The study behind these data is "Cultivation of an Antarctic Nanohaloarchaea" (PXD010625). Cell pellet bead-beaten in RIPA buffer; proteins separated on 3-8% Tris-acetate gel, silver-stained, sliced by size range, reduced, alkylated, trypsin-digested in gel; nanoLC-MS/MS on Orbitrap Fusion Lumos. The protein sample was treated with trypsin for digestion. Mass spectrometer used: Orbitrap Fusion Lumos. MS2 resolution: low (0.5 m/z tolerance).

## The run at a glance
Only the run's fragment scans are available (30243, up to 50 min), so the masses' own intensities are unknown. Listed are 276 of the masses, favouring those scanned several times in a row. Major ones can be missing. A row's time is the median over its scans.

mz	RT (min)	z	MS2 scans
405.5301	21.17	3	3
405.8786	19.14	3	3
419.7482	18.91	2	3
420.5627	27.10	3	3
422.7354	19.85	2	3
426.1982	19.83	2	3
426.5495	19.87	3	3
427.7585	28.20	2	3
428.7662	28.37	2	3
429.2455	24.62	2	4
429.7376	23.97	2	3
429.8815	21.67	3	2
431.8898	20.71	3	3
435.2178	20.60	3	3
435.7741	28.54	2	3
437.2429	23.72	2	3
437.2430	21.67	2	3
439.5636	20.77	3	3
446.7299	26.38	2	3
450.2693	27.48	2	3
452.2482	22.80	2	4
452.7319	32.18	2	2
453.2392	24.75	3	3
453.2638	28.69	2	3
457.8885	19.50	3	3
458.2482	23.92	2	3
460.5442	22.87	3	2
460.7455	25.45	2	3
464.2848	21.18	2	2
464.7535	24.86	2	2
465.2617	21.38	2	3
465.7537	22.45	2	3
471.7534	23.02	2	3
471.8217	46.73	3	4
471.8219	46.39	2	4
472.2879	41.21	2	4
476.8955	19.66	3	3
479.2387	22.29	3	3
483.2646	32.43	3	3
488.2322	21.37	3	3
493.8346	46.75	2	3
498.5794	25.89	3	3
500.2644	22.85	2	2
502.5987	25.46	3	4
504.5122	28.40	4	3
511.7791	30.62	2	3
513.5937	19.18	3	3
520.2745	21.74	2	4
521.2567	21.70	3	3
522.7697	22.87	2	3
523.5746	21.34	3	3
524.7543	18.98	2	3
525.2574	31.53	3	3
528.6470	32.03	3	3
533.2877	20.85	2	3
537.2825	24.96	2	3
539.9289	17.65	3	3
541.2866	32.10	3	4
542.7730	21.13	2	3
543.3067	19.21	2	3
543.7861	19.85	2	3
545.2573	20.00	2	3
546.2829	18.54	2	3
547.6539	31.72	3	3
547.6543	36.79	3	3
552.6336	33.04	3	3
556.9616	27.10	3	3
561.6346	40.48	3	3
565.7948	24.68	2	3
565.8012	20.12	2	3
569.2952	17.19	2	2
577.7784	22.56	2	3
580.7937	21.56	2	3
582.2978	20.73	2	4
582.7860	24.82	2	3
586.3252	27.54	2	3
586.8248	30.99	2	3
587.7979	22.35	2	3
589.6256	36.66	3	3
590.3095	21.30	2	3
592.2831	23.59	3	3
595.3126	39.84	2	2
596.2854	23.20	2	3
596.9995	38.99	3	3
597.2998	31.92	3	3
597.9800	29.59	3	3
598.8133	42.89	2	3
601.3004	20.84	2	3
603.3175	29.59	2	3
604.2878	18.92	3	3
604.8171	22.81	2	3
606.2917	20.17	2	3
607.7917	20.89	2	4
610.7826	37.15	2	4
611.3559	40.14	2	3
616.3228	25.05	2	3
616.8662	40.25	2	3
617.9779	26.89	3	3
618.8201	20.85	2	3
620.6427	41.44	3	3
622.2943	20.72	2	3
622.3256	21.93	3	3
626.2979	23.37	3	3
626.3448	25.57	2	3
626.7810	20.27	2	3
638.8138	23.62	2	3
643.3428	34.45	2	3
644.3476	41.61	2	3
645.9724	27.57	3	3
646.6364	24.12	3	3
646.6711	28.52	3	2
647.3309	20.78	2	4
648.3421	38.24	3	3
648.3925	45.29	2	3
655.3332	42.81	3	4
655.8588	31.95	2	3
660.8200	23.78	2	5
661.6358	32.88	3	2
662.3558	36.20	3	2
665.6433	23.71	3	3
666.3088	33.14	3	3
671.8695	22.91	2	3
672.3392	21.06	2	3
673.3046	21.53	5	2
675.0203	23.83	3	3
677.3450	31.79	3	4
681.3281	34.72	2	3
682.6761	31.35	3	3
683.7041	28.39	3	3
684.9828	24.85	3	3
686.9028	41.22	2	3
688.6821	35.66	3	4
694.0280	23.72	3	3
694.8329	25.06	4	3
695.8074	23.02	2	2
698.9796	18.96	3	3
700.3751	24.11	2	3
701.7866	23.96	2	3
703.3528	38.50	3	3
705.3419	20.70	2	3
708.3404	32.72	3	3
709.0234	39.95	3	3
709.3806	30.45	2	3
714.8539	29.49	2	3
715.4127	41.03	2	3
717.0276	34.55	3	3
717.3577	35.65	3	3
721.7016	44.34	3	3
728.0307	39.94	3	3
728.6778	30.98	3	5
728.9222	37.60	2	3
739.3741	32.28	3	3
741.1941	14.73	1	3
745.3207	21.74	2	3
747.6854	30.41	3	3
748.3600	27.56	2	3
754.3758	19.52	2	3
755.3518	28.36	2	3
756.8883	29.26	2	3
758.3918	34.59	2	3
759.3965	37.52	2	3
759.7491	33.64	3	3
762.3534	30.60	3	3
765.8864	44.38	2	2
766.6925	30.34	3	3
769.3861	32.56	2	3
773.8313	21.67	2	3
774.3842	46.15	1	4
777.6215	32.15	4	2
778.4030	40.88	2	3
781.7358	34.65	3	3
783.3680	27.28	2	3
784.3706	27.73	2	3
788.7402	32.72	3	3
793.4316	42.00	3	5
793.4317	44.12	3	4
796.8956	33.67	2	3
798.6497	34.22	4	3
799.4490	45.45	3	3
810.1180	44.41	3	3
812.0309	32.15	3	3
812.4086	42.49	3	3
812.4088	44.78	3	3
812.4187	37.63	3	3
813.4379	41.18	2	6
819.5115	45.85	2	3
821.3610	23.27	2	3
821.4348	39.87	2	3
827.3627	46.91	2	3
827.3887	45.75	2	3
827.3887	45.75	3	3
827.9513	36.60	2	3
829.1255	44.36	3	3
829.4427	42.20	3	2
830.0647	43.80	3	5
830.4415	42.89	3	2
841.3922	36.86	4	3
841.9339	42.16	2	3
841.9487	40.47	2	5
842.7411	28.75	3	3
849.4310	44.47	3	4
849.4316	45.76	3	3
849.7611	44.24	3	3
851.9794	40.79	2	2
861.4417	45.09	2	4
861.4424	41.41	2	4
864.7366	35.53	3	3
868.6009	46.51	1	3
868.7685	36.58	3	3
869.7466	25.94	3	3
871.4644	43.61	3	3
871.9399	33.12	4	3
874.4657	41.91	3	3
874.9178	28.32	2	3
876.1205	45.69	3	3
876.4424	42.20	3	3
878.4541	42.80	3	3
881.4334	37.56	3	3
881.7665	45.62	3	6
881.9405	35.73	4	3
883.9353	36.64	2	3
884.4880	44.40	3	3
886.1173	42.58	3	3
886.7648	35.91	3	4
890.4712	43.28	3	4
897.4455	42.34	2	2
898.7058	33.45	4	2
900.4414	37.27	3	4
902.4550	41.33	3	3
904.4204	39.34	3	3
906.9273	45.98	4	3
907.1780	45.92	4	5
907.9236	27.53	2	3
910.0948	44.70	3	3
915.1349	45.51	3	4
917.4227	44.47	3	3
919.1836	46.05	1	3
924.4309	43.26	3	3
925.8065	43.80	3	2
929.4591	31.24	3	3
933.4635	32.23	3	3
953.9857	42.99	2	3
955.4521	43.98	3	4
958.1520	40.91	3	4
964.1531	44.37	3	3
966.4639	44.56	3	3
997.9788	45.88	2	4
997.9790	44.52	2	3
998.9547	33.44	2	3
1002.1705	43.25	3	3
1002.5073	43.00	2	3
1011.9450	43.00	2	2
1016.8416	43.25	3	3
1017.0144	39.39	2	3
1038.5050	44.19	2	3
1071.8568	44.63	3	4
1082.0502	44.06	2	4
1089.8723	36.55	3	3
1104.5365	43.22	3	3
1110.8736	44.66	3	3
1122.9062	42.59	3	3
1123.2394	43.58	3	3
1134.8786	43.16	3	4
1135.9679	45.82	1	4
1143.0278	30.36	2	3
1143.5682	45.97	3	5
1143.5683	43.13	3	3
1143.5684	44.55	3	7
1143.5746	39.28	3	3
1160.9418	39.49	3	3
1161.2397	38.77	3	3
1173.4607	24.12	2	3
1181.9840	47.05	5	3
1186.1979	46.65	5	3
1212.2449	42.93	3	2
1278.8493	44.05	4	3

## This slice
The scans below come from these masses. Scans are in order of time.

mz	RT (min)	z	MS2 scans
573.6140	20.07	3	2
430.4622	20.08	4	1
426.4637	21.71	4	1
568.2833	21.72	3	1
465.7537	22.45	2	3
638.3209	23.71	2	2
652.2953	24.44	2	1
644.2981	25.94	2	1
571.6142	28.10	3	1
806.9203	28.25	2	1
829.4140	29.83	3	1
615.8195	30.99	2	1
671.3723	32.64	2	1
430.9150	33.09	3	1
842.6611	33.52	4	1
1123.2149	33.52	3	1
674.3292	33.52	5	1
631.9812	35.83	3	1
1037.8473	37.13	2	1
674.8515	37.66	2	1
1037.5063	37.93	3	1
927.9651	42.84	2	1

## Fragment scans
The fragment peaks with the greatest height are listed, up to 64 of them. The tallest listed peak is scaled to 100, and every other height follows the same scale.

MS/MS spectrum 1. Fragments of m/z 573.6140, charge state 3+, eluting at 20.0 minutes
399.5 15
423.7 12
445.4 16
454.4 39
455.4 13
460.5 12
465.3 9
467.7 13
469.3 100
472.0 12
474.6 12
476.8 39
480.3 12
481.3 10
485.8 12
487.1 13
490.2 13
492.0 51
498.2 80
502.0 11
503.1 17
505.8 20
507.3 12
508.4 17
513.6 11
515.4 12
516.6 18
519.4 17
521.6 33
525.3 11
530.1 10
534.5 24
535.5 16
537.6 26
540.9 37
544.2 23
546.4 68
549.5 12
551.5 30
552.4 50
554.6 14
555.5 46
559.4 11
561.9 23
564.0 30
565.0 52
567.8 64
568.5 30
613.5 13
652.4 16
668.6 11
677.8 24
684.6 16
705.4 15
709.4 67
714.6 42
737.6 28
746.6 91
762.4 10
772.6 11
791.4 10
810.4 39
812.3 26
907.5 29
Peptide call: VKHEGM[Oxidation]NPTGSFKDR (confident, 99%)
Interpreted peaks:
| m/z | ion |
|---|---|
| 454.4 | y8 2+ |
| 498.2 | y13 3+ |
| 505.8 | b9 2+ |
| 540.9 | y14 3+ |
| 551.5 | b5 |
| 567.8 | p-H2O 3+ |
| 613.5 | y11 2+ |
| 652.4 | y5 |
| 677.8 | y12 2+ |
| 709.4 | y6 |
| 746.6 | y13 2+ |
| 810.4 | y7 or y14 2+ |
| 812.3 | b7 |
| 907.5 | y8 |

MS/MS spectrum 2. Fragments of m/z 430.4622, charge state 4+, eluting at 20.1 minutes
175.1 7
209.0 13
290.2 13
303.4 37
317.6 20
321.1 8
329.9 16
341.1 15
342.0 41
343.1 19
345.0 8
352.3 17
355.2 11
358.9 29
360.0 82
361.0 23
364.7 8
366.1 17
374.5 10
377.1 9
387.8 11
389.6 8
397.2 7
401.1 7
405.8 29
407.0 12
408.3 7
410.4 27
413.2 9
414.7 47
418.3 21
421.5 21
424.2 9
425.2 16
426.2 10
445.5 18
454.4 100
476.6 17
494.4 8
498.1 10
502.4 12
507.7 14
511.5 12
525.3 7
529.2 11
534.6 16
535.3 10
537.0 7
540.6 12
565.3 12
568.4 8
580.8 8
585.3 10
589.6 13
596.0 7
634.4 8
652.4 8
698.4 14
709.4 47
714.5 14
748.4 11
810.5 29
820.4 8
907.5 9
The same neutral mass as scan 1, at another charge and at about the same time. The peaks in common include scan 1's y5, y6, y8 and y8 2+.
Peptide call: VKHEGM[Oxidation]NPTGSFKDR (confident, 99%)
Interpreted peaks:
| m/z | ion |
|---|---|
| 175.1 | y1 |
| 290.2 | y2 |
| 303.4 | y8 3+ |
| 401.1 | y3-NH3 |
| 405.8 | y7 2+ |
| 418.3 | y3 |
| 454.4 | y8 2+ |
| 494.4 | b4 |
| 511.5 | y9 2+ |
| 525.3 | b10-H2O 2+ |
| 534.6 | b10 2+ |
| 565.3 | y4 |
| 652.4 | y5 |
| 698.4 | b6 |
| 709.4 | y6 |
| 810.5 | y7 or y14 2+ |
| 907.5 | y8 |

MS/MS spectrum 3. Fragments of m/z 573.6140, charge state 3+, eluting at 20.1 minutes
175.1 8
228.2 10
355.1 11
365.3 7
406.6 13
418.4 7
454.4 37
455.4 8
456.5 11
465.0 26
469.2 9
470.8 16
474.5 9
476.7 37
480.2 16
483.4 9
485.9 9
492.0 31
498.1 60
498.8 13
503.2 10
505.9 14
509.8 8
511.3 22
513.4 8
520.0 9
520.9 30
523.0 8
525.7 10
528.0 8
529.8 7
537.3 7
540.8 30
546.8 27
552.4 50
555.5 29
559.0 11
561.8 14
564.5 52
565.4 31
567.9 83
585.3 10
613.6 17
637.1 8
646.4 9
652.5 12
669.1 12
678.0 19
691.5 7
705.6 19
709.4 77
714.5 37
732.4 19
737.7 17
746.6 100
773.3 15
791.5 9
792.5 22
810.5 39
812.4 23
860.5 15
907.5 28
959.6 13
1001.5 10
The same precursor as scan 1 and at about the same time. Shared peaks include that scan's y5, y6, y8, y8 2+, y11 2+, y12 2+, y13 2+ and y13 3+.
Peptide call: VKHEGM[Oxidation]NPTGSFKDR (confident, 99%)
Interpreted peaks:
| m/z | ion |
|---|---|
| 175.1 | y1 |
| 228.2 | b2 |
| 365.3 | b3 |
| 418.4 | y3 |
| 454.4 | y8 2+ |
| 498.1 | y13 3+ |
| 505.9 | b9 2+ |
| 511.3 | y9 2+ |
| 565.4 | y4 |
| 567.9 | p-H2O 3+ |
| 613.6 | y11 2+ |
| 652.5 | y5 |
| 678.0 | y12 2+ |
| 691.5 | y6-H2O |
| 709.4 | y6 |
| 746.6 | y13 2+ |
| 792.5 | y7-H2O |
| 810.5 | y7 or y14 2+ |
| 812.4 | b7 |
| 907.5 | y8 |

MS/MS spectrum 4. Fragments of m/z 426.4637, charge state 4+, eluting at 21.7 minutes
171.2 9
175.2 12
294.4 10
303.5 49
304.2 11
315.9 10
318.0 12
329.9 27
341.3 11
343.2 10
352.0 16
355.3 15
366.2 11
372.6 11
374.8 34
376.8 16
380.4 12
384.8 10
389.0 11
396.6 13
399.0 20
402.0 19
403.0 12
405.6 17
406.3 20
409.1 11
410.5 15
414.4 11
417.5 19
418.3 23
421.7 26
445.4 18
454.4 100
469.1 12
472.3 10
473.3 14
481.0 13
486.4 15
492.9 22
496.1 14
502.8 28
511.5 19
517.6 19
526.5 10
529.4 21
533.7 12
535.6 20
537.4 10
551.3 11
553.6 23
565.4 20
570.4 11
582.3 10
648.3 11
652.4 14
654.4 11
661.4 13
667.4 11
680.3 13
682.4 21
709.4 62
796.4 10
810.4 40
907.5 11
Against scan 2, the neutral mass is about 15.99 Da lighter. The peaks in common include scan 2's y3, y4, y5, y6, y8, y8 2+, y8 3+ and y9 2+. Moved by the same mass, divided by the ion's charge: that scan's b6 to 682.4, b10 2+ to 526.5.
Peptide call: VKHEGMNPTGSFKDR (confident, 99%)
Interpreted peaks:
| m/z | ion |
|---|---|
| 175.2 | y1 |
| 303.5 | y8 3+ |
| 355.3 | y6 2+ |
| 418.3 | y3 |
| 454.4 | y8 2+ |
| 511.5 | y9 2+ |
| 526.5 | b10 2+ |
| 551.3 | b5 |
| 565.4 | y4 |
| 652.4 | y5 |
| 654.4 | a6 |
| 682.4 | b6 |
| 709.4 | y6 |
| 796.4 | b7 |
| 810.4 | y7 |
| 907.5 | y8 |

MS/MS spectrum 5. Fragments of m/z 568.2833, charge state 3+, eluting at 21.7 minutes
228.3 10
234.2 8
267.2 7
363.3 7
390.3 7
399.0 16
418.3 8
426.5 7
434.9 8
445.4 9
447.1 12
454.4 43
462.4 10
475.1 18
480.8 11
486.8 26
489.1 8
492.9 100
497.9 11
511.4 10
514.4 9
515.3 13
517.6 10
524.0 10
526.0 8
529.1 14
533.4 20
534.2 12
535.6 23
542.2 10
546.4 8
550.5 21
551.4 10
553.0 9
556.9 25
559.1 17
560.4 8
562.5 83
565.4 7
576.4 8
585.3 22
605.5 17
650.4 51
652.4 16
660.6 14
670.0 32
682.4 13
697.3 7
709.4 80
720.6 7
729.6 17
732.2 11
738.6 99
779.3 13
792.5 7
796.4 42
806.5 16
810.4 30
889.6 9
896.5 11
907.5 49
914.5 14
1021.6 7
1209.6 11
Same neutral mass as scan 4, in a different charge state and at about the same time. The peaks in common include that scan's y3, y4, y5, y6, y7, y8, y8 2+ and y9 2+.
Peptide call: VKHEGMNPTGSFKDR (confident, 99%)
Interpreted peaks:
| m/z | ion |
|---|---|
| 228.3 | b2 |
| 399.0 | b7 2+ |
| 418.3 | y3 |
| 445.4 | y8-H2O 2+ |
| 447.1 | y12 3+ or b8 2+ |
| 454.4 | y8 2+ |
| 492.9 | y13 3+ |
| 497.9 | b9 2+ |
| 511.4 | y9 2+ |
| 533.4 | b5-H2O |
| 535.6 | y14 3+ |
| 562.5 | p-H2O 3+ |
| 565.4 | y4 |
| 605.5 | y11 2+ |
| 652.4 | y5 |
| 670.0 | y12 2+ |
| 682.4 | b6 |
| 709.4 | y6 |
| 738.6 | y13 2+ |
| 796.4 | b7 |
| 810.4 | y7 |
| 907.5 | y8 |
| 1021.6 | y9 |
| 1209.6 | y11 |

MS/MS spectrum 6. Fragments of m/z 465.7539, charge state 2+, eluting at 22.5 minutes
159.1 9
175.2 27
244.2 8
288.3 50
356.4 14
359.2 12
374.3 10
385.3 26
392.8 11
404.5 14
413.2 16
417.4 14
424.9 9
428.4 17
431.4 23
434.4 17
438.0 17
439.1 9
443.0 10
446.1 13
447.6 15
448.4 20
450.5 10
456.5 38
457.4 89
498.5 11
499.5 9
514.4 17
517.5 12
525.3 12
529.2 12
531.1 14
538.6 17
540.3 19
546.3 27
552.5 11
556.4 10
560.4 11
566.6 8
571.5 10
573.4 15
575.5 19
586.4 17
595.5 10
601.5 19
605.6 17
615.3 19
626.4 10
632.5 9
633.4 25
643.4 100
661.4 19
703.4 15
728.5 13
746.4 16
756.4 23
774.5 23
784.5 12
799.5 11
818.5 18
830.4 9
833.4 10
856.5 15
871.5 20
Peptide call: RIDEEIR (confident, 99%)
Interpreted peaks:
| m/z | ion |
|---|---|
| 175.2 | y1 |
| 288.3 | y2 |
| 385.3 | b3 |
| 456.5 | p-H2O 2+ |
| 514.4 | b4 |
| 546.3 | y4 |
| 643.4 | b5 |
| 661.4 | y5 |
| 756.4 | b6 |
| 774.5 | y6 |

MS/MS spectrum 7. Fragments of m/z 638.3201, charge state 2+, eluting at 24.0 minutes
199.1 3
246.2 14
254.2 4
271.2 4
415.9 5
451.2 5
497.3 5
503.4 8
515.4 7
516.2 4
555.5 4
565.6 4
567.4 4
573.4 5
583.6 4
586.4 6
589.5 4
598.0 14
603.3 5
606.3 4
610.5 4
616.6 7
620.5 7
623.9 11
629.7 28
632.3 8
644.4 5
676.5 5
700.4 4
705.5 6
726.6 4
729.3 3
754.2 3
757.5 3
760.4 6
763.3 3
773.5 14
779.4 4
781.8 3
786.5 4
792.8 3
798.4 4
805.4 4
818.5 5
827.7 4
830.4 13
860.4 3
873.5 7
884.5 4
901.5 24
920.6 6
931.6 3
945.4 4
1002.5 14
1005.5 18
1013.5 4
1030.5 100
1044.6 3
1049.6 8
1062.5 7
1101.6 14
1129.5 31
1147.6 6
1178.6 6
Peptide call: NRPEFEGAEVK (confident, 98%)
Interpreted peaks:
| m/z | ion |
|---|---|
| 246.2 | y2 |
| 254.2 | b2-NH3 |
| 271.2 | b2 |
| 497.3 | b4 |
| 629.7 | p-H2O 2+ |
| 632.3 | y6 |
| 644.4 | b5 |
| 773.5 | b6 |
| 779.4 | y7 |
| 830.4 | b7 |
| 873.5 | a8 |
| 884.5 | b8-NH3 |
| 901.5 | b8 |
| 1002.5 | a9 |
| 1005.5 | y9 |
| 1013.5 | b9-NH3 |
| 1030.5 | b9 |
| 1101.6 | a10 |
| 1129.5 | b10 |

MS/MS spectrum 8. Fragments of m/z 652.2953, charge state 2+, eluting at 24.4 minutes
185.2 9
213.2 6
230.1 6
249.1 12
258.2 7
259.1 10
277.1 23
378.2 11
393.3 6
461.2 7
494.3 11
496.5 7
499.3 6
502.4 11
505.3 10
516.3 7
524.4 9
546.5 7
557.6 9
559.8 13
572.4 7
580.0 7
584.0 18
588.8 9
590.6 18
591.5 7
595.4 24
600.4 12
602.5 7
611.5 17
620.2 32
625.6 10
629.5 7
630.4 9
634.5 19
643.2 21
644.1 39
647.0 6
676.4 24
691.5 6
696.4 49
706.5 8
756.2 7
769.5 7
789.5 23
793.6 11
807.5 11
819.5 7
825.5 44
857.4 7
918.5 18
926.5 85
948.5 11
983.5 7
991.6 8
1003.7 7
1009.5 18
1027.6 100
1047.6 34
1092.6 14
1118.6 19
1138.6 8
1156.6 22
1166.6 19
Peptide call: M[Oxidation]ETTETTTAFR (confident, 99%)
Interpreted peaks:
| m/z | ion |
|---|---|
| 249.1 | a2 |
| 259.1 | b2-H2O |
| 277.1 | b2 |
| 378.2 | b3 |
| 393.3 | y3 |
| 461.2 | b4-H2O |
| 494.3 | y4 |
| 595.4 | y5 |
| 643.2 | p-H2O 2+ |
| 644.1 | p-NH3 2+ |
| 696.4 | y6 |
| 807.5 | y7-H2O |
| 825.5 | y7 |
| 926.5 | y8 |
| 1009.5 | y9-H2O |
| 1027.6 | y9 |
| 1138.6 | y10-H2O |
| 1156.6 | y10 |

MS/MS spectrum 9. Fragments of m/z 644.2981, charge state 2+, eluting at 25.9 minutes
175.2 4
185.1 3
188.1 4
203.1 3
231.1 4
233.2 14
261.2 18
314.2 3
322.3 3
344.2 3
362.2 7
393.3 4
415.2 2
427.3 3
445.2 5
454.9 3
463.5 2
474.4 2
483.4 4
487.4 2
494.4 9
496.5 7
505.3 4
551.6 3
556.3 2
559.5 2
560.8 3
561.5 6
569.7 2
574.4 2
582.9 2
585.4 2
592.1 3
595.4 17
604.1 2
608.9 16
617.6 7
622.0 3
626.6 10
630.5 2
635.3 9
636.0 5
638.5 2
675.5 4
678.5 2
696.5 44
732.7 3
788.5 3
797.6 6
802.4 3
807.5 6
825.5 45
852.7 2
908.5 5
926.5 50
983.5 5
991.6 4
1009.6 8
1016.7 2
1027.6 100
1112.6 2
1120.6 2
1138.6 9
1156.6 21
Compared with scan 8, the neutral mass is about 15.99 Da lighter. Shared peaks include that scan's y3, y4, y5, y6, y7, y8, y9 and y10. Moved by the same mass: that scan's b2 to 261.2, b3 to 362.2.
Peptide call: METTETTTAFR (confident, 99%)
Interpreted peaks:
| m/z | ion |
|---|---|
| 175.2 | y1 |
| 233.2 | a2 |
| 261.2 | b2 |
| 322.3 | y2 |
| 344.2 | b3-H2O |
| 362.2 | b3 |
| 393.3 | y3 |
| 445.2 | b4-H2O |
| 494.4 | y4 |
| 574.4 | b5-H2O |
| 595.4 | y5 |
| 635.3 | p-H2O 2+ |
| 678.5 | y6-H2O |
| 696.5 | y6 |
| 807.5 | y7-H2O |
| 825.5 | y7 |
| 908.5 | y8-H2O |
| 926.5 | y8 |
| 1009.6 | y9-H2O |
| 1027.6 | y9 |
| 1138.6 | y10-H2O |
| 1156.6 | y10 |

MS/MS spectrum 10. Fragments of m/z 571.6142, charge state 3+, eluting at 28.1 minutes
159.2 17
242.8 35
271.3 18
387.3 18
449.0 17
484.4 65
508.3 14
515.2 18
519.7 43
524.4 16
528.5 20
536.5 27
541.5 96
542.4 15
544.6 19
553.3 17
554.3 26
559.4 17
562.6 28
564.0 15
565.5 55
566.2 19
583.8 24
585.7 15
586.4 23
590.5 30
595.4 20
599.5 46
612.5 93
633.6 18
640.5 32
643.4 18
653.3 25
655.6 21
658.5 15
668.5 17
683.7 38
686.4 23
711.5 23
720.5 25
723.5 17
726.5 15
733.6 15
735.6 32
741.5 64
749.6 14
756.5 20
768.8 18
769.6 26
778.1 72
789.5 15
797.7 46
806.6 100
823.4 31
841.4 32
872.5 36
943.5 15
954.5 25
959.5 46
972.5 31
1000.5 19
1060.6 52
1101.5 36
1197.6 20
Peptide call: TGDEIHTSMEAGPVIR (confident, 99%)
Interpreted peaks:
| m/z | ion |
|---|---|
| 159.2 | b2 |
| 242.8 | y4 2+ |
| 271.3 | y5 2+ or y2-NH3 |
| 387.3 | y3 |
| 484.4 | y4 |
| 541.5 | y5 |
| 542.4 | y5 iso1 |
| 595.4 | y6-NH3 |
| 599.5 | y11 2+ |
| 612.5 | y6 |
| 653.3 | b6 |
| 711.5 | y13-H2O 2+ |
| 720.5 | y13 2+ |
| 723.5 | y7-H2O |
| 741.5 | y7 |
| 778.1 | y14 2+ |
| 806.6 | y15 2+ |
| 841.4 | b8 |
| 872.5 | y8 |
| 954.5 | b9-H2O |
| 959.5 | y9 |
| 972.5 | b9 |
| 1060.6 | y10 |
| 1101.5 | b10 |
| 1197.6 | y11 |

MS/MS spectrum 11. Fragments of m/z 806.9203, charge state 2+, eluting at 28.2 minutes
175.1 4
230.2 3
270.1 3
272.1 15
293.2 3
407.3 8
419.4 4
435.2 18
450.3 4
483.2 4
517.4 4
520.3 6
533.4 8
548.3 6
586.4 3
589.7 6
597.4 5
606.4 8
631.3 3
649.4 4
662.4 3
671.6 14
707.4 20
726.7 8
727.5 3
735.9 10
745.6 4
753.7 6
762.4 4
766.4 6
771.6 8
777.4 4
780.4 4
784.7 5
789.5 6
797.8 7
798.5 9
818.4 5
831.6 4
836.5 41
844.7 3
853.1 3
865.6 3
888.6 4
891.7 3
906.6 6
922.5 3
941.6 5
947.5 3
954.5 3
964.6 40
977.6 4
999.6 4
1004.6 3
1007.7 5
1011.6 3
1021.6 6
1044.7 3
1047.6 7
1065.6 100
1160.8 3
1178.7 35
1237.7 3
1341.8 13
Peptide call: AAEYITKETGVQFR (confident, 99%)
Interpreted peaks:
| m/z | ion |
|---|---|
| 175.1 | y1 |
| 272.1 | b3 |
| 407.3 | a4 |
| 435.2 | b4 |
| 450.3 | y3 |
| 520.3 | a5 |
| 548.3 | b5 |
| 606.4 | y5 |
| 631.3 | b6-H2O |
| 649.4 | b6 |
| 671.6 | y11 2+ |
| 707.4 | y6 |
| 735.9 | y12 2+ |
| 771.6 | y13 2+ |
| 777.4 | b7 |
| 818.4 | y7-H2O |
| 836.5 | y7 |
| 888.6 | b8-H2O |
| 906.6 | b8 |
| 947.5 | y8-NH3 |
| 964.6 | y8 |
| 1007.7 | b9 |
| 1065.6 | y9 |
| 1160.8 | y10-H2O |
| 1178.7 | y10 |
| 1341.8 | y11 |

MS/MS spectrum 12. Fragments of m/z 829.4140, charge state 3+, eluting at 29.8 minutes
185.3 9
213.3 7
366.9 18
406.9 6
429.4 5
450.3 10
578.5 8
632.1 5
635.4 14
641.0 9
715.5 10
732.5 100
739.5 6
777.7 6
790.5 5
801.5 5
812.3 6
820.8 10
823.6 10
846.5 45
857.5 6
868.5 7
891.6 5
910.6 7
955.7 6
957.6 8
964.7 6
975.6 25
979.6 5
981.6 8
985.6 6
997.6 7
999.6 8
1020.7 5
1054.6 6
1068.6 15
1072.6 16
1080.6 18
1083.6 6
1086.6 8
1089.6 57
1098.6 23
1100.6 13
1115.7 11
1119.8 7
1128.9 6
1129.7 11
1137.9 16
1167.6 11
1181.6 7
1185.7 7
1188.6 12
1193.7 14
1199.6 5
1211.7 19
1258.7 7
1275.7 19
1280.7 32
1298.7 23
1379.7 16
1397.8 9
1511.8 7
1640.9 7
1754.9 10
Peptide call: VLSELGSHSSTLSVNENPGQFQR (confident, 99%)
Interpreted peaks:
| m/z | ion |
|---|---|
| 185.3 | a2 |
| 213.3 | b2 |
| 366.9 | y6 2+ |
| 429.4 | b4 |
| 450.3 | y3 |
| 578.5 | y4 |
| 635.4 | y5 |
| 641.0 | b13-H2O 2+ |
| 715.5 | y6-NH3 |
| 732.5 | y6 |
| 820.8 | b16 2+ |
| 846.5 | y7 |
| 910.6 | b9 |
| 957.6 | y8-H2O |
| 975.6 | y8 |
| 979.6 | b10-H2O |
| 997.6 | b10 |
| 1020.7 | y19-H2O 2+ |
| 1072.6 | y9-NH3 |
| 1080.6 | b11-H2O |
| 1083.6 | b21-H2O 2+ |
| 1089.6 | y9 |
| 1098.6 | b11 |
| 1137.9 | y21 2+ |
| 1188.6 | y10 |
| 1193.7 | b12-H2O |
| 1211.7 | b12 |
| 1258.7 | y11-NH3 |
| 1275.7 | y11 |
| 1280.7 | b13-H2O |
| 1298.7 | b13 |
| 1379.7 | b14-H2O |
| 1397.8 | b14 |
| 1511.8 | b15 |
| 1640.9 | b16 |
| 1754.9 | b17 |

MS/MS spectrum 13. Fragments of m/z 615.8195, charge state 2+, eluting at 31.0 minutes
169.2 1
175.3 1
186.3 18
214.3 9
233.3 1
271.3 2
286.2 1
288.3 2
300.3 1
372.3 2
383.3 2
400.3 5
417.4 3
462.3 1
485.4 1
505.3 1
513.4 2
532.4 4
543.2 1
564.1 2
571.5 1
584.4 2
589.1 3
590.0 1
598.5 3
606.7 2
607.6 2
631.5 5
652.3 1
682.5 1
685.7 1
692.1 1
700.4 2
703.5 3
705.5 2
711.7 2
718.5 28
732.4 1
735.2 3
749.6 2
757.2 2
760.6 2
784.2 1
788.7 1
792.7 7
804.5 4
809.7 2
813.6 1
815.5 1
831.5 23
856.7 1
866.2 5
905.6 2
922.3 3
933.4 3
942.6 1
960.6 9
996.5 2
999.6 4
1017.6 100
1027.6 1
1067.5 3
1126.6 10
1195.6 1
Peptide call: NVGEISVDELR (confident, 99%)
Interpreted peaks:
| m/z | ion |
|---|---|
| 186.3 | a2 |
| 214.3 | b2 |
| 288.3 | y2 |
| 417.4 | y3 |
| 532.4 | y4 |
| 631.5 | y5 |
| 718.5 | y6 |
| 831.5 | y7 |
| 960.6 | y8 |
| 999.6 | y9-H2O |
| 1017.6 | y9 |

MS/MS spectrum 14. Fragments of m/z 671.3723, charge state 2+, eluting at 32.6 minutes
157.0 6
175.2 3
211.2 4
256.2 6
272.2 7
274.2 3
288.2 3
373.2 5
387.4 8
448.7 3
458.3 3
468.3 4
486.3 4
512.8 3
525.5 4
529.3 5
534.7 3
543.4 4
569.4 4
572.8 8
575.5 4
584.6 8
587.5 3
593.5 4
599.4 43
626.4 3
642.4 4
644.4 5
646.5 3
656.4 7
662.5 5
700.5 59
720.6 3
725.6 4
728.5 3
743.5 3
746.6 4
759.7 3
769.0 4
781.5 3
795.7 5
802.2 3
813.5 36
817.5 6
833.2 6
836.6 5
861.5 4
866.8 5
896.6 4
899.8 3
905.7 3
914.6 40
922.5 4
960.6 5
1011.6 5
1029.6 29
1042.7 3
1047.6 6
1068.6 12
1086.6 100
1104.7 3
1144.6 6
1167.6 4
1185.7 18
Peptide call: GVVGDTLTPDIVR (confident, 99%)
Interpreted peaks:
| m/z | ion |
|---|---|
| 175.2 | y1 |
| 274.2 | y2 |
| 387.4 | y3 |
| 529.3 | b6 |
| 584.6 | y11-H2O 2+ |
| 599.4 | y5 |
| 642.4 | b7 |
| 662.5 | p-H2O 2+ |
| 700.5 | y6 |
| 743.5 | b8 |
| 813.5 | y7 |
| 896.6 | y8-H2O |
| 914.6 | y8 |
| 1011.6 | y9-H2O |
| 1029.6 | y9 |
| 1068.6 | b11 |
| 1086.6 | y10 |
| 1185.7 | y11 |

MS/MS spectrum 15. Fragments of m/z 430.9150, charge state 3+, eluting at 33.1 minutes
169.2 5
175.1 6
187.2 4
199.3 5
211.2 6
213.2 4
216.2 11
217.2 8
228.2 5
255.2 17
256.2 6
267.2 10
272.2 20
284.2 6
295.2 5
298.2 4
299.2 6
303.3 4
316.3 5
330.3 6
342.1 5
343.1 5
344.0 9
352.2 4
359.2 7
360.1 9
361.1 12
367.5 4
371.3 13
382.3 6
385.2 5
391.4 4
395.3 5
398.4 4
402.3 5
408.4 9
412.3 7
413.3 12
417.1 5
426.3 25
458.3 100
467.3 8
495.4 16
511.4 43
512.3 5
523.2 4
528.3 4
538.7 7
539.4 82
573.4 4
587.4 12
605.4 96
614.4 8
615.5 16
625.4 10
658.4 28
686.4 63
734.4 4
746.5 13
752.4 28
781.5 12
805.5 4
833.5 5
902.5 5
Peptide call: ARPTIFFSVPR (confident, 99%)
Interpreted peaks:
| m/z | ion |
|---|---|
| 175.1 | y1 |
| 211.2 | b2-NH3 |
| 228.2 | b2 |
| 255.2 | y2-NH3 |
| 272.2 | y2 |
| 303.3 | y5 2+ |
| 344.0 | b6 2+ |
| 371.3 | y3 |
| 408.4 | b7-H2O 2+ or b4-H2O |
| 426.3 | b4 |
| 458.3 | y4 |
| 539.4 | b5 |
| 587.4 | y5-H2O |
| 605.4 | y5 |
| 686.4 | b6 |
| 734.4 | y6-H2O |
| 752.4 | y6 |
| 833.5 | b7 |
| 902.5 | b8-H2O |

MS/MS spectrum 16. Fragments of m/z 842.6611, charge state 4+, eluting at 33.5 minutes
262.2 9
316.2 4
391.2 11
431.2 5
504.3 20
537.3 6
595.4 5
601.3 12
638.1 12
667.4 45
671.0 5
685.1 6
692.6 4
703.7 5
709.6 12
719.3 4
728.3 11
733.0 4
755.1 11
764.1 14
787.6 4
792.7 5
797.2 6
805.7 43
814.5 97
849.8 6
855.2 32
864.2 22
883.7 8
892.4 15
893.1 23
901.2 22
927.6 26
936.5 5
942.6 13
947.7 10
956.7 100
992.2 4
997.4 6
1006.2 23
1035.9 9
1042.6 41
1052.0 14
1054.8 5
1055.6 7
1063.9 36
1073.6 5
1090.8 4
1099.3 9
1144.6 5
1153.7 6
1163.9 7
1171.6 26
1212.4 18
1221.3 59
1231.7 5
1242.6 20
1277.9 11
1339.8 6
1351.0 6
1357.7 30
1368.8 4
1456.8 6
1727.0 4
Peptide call: LIIHNHDTEASHSATVGQVDAEDLFYLESR (confident, 99%)
Interpreted peaks:
| m/z | ion |
|---|---|
| 262.2 | y2 |
| 391.2 | y3 |
| 504.3 | y4 |
| 537.3 | b9 2+ |
| 638.1 | b18 3+ |
| 667.4 | y5 |
| 685.1 | b12 2+ |
| 709.6 | b20 3+ |
| 728.3 | b13 2+ or b6 |
| 755.1 | b14-H2O 2+ |
| 764.1 | b14 2+ |
| 805.7 | b15-H2O 2+ |
| 814.5 | y6 |
| 855.2 | b16-H2O 2+ |
| 864.2 | b16 2+ |
| 883.7 | b17-H2O 2+ |
| 892.4 | b17 2+ |
| 901.2 | b25 3+ |
| 927.6 | y7 |
| 947.7 | b18-H2O 2+ |
| 956.7 | b18 2+ |
| 1006.2 | b19 2+ |
| 1042.6 | y8 |
| 1055.6 | b9-H2O |
| 1063.9 | b20 2+ |
| 1073.6 | b9 |
| 1099.3 | b21 2+ |
| 1144.6 | b10 |
| 1153.7 | y9-H2O |
| 1163.9 | b22 2+ |
| 1171.6 | y9 |
| 1212.4 | b23-H2O 2+ or y22 2+ |
| 1221.3 | b23 2+ |
| 1231.7 | b11 |
| 1242.6 | y10 |
| 1277.9 | b24 2+ |
| 1339.8 | y11-H2O |
| 1357.7 | y11 |
| 1368.8 | b12 |
| 1456.8 | y12 |
| 1727.0 | b16 |

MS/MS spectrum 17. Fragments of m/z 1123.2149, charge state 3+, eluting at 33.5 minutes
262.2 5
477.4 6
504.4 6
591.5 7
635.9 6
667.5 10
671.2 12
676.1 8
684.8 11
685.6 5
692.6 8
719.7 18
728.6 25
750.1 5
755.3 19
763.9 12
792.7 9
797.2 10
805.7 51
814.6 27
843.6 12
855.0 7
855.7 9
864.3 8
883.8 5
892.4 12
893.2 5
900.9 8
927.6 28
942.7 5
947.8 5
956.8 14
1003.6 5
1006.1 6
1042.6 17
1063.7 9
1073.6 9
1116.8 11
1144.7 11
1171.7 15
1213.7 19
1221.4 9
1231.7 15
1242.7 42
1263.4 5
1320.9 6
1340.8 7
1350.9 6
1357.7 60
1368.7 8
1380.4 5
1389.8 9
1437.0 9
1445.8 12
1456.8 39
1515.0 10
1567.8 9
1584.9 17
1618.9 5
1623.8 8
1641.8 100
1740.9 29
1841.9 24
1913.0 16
Same neutral mass as scan 16, in a different charge state and at about the same time. Recurring here: scan 16's y4, y5, y7, y8, y9, y10, y11 and y12.
Peptide call: LIIHNHDTEASHSATVGQVDAEDLFYLESR (confident, 99%)
Interpreted peaks:
| m/z | ion |
|---|---|
| 262.2 | y2 |
| 477.4 | b4 |
| 504.4 | y4 |
| 591.5 | b5 |
| 667.5 | y5 |
| 671.2 | b19 3+ |
| 684.8 | b12 2+ |
| 728.6 | b13 2+ or b6 |
| 763.9 | b14 2+ |
| 805.7 | b15-H2O 2+ |
| 814.6 | b15 2+ or y6 |
| 843.6 | b7 |
| 855.0 | b16-H2O 2+ |
| 864.3 | b16 2+ |
| 883.8 | b17-H2O 2+ |
| 892.4 | b17 2+ |
| 927.6 | y7 |
| 956.8 | b18 2+ |
| 1006.1 | b19 2+ |
| 1042.6 | y8 |
| 1063.7 | b20 2+ |
| 1073.6 | b9 |
| 1144.7 | b10 |
| 1171.7 | y9 |
| 1213.7 | b11-H2O |
| 1221.4 | b23 2+ |
| 1231.7 | b11 |
| 1242.7 | y10 |
| 1263.4 | y23 2+ |
| 1320.9 | y24 2+ |
| 1350.9 | b12-H2O |
| 1357.7 | y11 |
| 1368.7 | b12 |
| 1380.4 | y25-H2O 2+ |
| 1456.8 | y12 |
| 1515.0 | y27 2+ |
| 1567.8 | y13-NH3 |
| 1584.9 | y13 |
| 1618.9 | y29-H2O 2+ |
| 1623.8 | y14-H2O |
| 1641.8 | y14 |
| 1740.9 | y15 |
| 1841.9 | y16 |
| 1913.0 | y17 |

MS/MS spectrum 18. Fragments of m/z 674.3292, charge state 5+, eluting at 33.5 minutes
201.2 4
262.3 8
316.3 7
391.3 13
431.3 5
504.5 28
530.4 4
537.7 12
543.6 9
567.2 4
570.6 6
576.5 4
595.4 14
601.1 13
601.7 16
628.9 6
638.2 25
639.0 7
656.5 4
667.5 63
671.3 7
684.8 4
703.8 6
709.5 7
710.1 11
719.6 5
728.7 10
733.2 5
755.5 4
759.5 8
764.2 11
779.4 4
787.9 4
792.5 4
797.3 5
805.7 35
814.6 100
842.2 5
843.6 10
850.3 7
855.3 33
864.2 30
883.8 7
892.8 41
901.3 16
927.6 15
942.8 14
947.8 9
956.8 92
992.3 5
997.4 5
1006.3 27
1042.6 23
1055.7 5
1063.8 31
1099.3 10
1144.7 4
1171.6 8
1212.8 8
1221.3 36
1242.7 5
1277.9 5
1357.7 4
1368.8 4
The same neutral mass as scan 16, in a different charge state and at about the same time. The peaks in common include scan 16's y4, y5, y6, y7, y8, y9, y10 and y11.
Peptide call: LIIHNHDTEASHSATVGQVDAEDLFYLESR (confident, 99%)
Interpreted peaks:
| m/z | ion |
|---|---|
| 262.3 | y2 |
| 391.3 | y3 |
| 504.5 | y4 |
| 537.7 | b9 2+ or b15-H2O 3+ |
| 543.6 | b15 3+ |
| 595.4 | b17 3+ |
| 638.2 | b18 3+ |
| 667.5 | y5 |
| 728.7 | b13 2+ or b6 |
| 764.2 | b14 2+ |
| 805.7 | b15-H2O 2+ |
| 814.6 | y6 |
| 843.6 | b7 |
| 855.3 | b16-H2O 2+ |
| 864.2 | b16 2+ |
| 892.8 | b17 2+ |
| 901.3 | b25 3+ |
| 927.6 | y7 |
| 947.8 | b18-H2O 2+ |
| 956.8 | b18 2+ |
| 1006.3 | b19 2+ |
| 1042.6 | y8 |
| 1055.7 | b9-H2O |
| 1063.8 | b20 2+ |
| 1099.3 | b21 2+ |
| 1144.7 | b10 |
| 1171.6 | y9 |
| 1221.3 | b23 2+ |
| 1242.7 | y10 |
| 1277.9 | b24 2+ |
| 1357.7 | y11 |
| 1368.8 | b12 |

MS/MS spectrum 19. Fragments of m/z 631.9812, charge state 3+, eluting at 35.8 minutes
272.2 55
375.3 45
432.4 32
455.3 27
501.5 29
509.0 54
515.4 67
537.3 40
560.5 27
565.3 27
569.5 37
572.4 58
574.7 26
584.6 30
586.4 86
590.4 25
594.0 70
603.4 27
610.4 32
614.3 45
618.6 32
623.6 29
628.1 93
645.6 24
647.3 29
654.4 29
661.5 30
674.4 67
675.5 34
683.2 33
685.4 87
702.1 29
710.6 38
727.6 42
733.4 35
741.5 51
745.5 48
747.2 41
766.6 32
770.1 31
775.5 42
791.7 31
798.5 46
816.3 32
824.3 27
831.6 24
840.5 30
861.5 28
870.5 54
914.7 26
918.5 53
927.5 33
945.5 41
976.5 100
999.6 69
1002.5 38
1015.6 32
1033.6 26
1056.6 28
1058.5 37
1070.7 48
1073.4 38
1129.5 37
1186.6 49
Peptide call: RAQVMFQDPFSSLDPR (fairly confident, 90%)
Interpreted peaks:
| m/z | ion |
|---|---|
| 272.2 | y2 |
| 455.3 | b4 |
| 537.3 | b9 2+ |
| 586.4 | b5 |
| 645.6 | b11-H2O 2+ |
| 654.4 | b11 2+ |
| 674.4 | y6 |
| 675.5 | y6 iso1 |
| 733.4 | b6 |
| 770.1 | y13 2+ |
| 861.5 | b7 |
| 918.5 | y8 |
| 976.5 | b8 |
| 1033.6 | y9 |
| 1056.6 | b9-NH3 |

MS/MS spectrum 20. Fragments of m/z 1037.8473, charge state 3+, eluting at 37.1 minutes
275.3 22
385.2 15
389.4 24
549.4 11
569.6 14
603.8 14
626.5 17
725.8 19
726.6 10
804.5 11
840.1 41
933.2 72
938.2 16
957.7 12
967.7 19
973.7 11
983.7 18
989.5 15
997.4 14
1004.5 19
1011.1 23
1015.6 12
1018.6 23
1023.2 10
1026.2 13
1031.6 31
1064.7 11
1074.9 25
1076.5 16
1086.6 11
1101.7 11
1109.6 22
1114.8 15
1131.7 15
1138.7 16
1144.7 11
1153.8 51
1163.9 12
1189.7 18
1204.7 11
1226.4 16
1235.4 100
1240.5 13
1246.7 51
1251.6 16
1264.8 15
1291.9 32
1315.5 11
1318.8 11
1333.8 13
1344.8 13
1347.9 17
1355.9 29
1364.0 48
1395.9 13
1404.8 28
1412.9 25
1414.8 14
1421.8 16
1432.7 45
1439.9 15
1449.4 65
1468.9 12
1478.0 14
Peptide call: LRDPTGGSVTFDGEPVFELSGGDLDAFRR picked at isotope +1 (fairly confident, 90%)
Interpreted peaks:
| m/z | ion |
|---|---|
| 275.3 | y4 2+ |
| 385.2 | b3 |
| 389.4 | y6 2+ |
| 549.4 | y4 |
| 840.1 | y15 2+ |
| 933.2 | y17 2+ |
| 989.5 | y9-NH3 |
| 1031.6 | p-H2O 3+ |
| 1076.5 | y10-NH3 |
| 1114.8 | y20 2+ |
| 1131.7 | b11 |
| 1246.7 | b12 |
| 1264.8 | y24 2+ |
| 1315.5 | y25 2+ |
| 1364.0 | y26 2+ |
| 1432.7 | b14 |
| 1468.9 | b28 2+ |

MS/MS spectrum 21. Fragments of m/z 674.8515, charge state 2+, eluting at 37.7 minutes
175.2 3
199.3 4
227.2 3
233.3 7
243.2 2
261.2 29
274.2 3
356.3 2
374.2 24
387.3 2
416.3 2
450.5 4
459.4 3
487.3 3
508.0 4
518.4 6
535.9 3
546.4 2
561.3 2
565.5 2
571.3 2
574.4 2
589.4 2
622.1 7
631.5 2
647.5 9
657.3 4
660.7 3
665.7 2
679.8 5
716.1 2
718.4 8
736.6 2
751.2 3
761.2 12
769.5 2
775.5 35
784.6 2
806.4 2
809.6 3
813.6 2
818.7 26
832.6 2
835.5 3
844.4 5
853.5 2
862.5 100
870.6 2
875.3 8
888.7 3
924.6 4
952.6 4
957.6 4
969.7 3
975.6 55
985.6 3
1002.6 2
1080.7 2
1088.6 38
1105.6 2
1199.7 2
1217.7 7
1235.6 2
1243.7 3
Peptide call: MELLSGAEMLVR (confident, 99%)
Interpreted peaks:
| m/z | ion |
|---|---|
| 175.2 | y1 |
| 233.3 | a2 |
| 243.2 | b2-H2O |
| 261.2 | b2 |
| 274.2 | y2 |
| 356.3 | b3-H2O |
| 374.2 | b3 |
| 387.3 | y3 |
| 459.4 | a4 |
| 487.3 | b4 |
| 518.4 | y4 |
| 546.4 | a5 |
| 574.4 | b5 |
| 631.5 | b6 |
| 647.5 | y5 |
| 718.4 | y6 |
| 775.5 | y7 |
| 844.4 | y8-H2O |
| 862.5 | y8 |
| 957.6 | y9-H2O |
| 975.6 | y9 |
| 1088.6 | y10 |
| 1199.7 | y11-H2O |
| 1217.7 | y11 |

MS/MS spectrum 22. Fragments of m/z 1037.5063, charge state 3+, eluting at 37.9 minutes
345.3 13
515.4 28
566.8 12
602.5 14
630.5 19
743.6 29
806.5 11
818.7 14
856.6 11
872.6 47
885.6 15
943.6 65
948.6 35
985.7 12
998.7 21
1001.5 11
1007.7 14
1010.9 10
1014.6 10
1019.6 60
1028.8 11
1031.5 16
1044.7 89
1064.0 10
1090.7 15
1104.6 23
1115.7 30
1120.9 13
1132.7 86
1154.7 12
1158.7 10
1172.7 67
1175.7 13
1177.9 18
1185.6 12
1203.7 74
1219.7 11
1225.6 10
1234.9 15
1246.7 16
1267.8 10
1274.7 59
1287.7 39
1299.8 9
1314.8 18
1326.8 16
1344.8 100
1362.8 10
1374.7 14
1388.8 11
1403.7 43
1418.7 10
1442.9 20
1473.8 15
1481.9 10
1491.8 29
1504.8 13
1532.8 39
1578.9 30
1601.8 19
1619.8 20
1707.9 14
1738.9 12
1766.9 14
Peptide call: AELAERYDAIAAEESFGDGATAELDAVVAR (confident, 99%)
Interpreted peaks:
| m/z | ion |
|---|---|
| 345.3 | y3 |
| 515.4 | y5 |
| 566.8 | b10 2+ |
| 602.5 | b11 2+ |
| 630.5 | y6 |
| 743.6 | y7 |
| 872.6 | y8 |
| 943.6 | y9 |
| 948.6 | b8 |
| 998.7 | b19 2+ |
| 1001.5 | b9-H2O |
| 1019.6 | b9 |
| 1044.7 | y10 |
| 1104.6 | a10 |
| 1115.7 | y11 |
| 1132.7 | b10 |
| 1154.7 | y12-H2O |
| 1172.7 | y12 |
| 1175.7 | a11 or b23-H2O 2+ |
| 1185.6 | b11-H2O |
| 1203.7 | b11 |
| 1246.7 | a12 |
| 1274.7 | b12 |
| 1287.7 | y13 |
| 1326.8 | y14-H2O |
| 1344.8 | y14 |
| 1374.7 | b27-H2O 2+ |
| 1403.7 | b13 |
| 1491.8 | y15 |
| 1532.8 | b14 |
| 1578.9 | y16 |
| 1619.8 | b15 |
| 1707.9 | y17 |
| 1766.9 | b16 |

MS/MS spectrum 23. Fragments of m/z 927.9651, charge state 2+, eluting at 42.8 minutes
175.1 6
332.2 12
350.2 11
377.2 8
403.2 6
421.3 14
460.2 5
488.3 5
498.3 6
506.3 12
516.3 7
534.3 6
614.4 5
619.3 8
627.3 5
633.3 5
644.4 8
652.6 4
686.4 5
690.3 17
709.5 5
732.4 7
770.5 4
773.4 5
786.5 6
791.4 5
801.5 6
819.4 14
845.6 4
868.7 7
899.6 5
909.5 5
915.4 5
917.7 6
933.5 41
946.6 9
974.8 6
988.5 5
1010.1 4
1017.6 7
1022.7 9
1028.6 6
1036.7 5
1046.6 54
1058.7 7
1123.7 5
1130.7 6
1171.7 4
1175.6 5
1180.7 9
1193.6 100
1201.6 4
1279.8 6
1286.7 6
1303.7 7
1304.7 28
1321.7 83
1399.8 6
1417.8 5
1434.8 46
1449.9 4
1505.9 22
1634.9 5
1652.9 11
Peptide call: TTFALQFLNEALESDR (confident, 99%)
Interpreted peaks:
| m/z | ion |
|---|---|
| 332.2 | b3-H2O |
| 350.2 | b3 |
| 377.2 | y3 |
| 403.2 | b4-H2O |
| 421.3 | b4 |
| 488.3 | y4-H2O |
| 506.3 | y4 or a5 |
| 516.3 | b5-H2O |
| 534.3 | b5 |
| 619.3 | y5 |
| 644.4 | b6-H2O |
| 690.3 | y6 |
| 791.4 | b7-H2O |
| 801.5 | y7-H2O |
| 819.4 | y7 |
| 915.4 | y8-H2O |
| 933.5 | y8 |
| 1028.6 | y9-H2O |
| 1036.7 | b9 |
| 1046.6 | y9 |
| 1175.6 | y10-H2O |
| 1193.6 | y10 |
| 1303.7 | y11-H2O |
| 1304.7 | y11-NH3 |
| 1321.7 | y11 |
| 1417.8 | y12-NH3 |
| 1434.8 | y12 |
| 1505.9 | y13 |
| 1634.9 | y14-H2O |
| 1652.9 | y14 |

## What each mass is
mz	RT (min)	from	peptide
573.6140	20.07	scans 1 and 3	VKHEGM[Oxidation]NPTGSFKDR
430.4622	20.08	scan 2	VKHEGM[Oxidation]NPTGSFKDR
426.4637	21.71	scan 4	VKHEGMNPTGSFKDR
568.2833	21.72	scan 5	VKHEGMNPTGSFKDR
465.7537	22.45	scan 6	RIDEEIR
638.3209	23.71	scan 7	NRPEFEGAEVK
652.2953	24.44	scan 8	M[Oxidation]ETTETTTAFR
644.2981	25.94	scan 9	METTETTTAFR
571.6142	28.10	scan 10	TGDEIHTSMEAGPVIR
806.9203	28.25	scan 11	AAEYITKETGVQFR
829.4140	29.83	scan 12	VLSELGSHSSTLSVNENPGQFQR
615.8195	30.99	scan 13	NVGEISVDELR
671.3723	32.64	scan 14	GVVGDTLTPDIVR
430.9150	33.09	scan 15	ARPTIFFSVPR
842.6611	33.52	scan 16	LIIHNHDTEASHSATVGQVDAEDLFYLESR
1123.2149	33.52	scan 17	LIIHNHDTEASHSATVGQVDAEDLFYLESR
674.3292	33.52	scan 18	LIIHNHDTEASHSATVGQVDAEDLFYLESR
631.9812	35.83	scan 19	RAQVMFQDPFSSLDPR
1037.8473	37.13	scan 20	LRDPTGGSVTFDGEPVFELSGGDLDAFRR picked at isotope +1
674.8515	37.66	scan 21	MELLSGAEMLVR
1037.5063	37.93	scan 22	AELAERYDAIAAEESFGDGATAELDAVVAR
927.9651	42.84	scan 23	TTFALQFLNEALESDR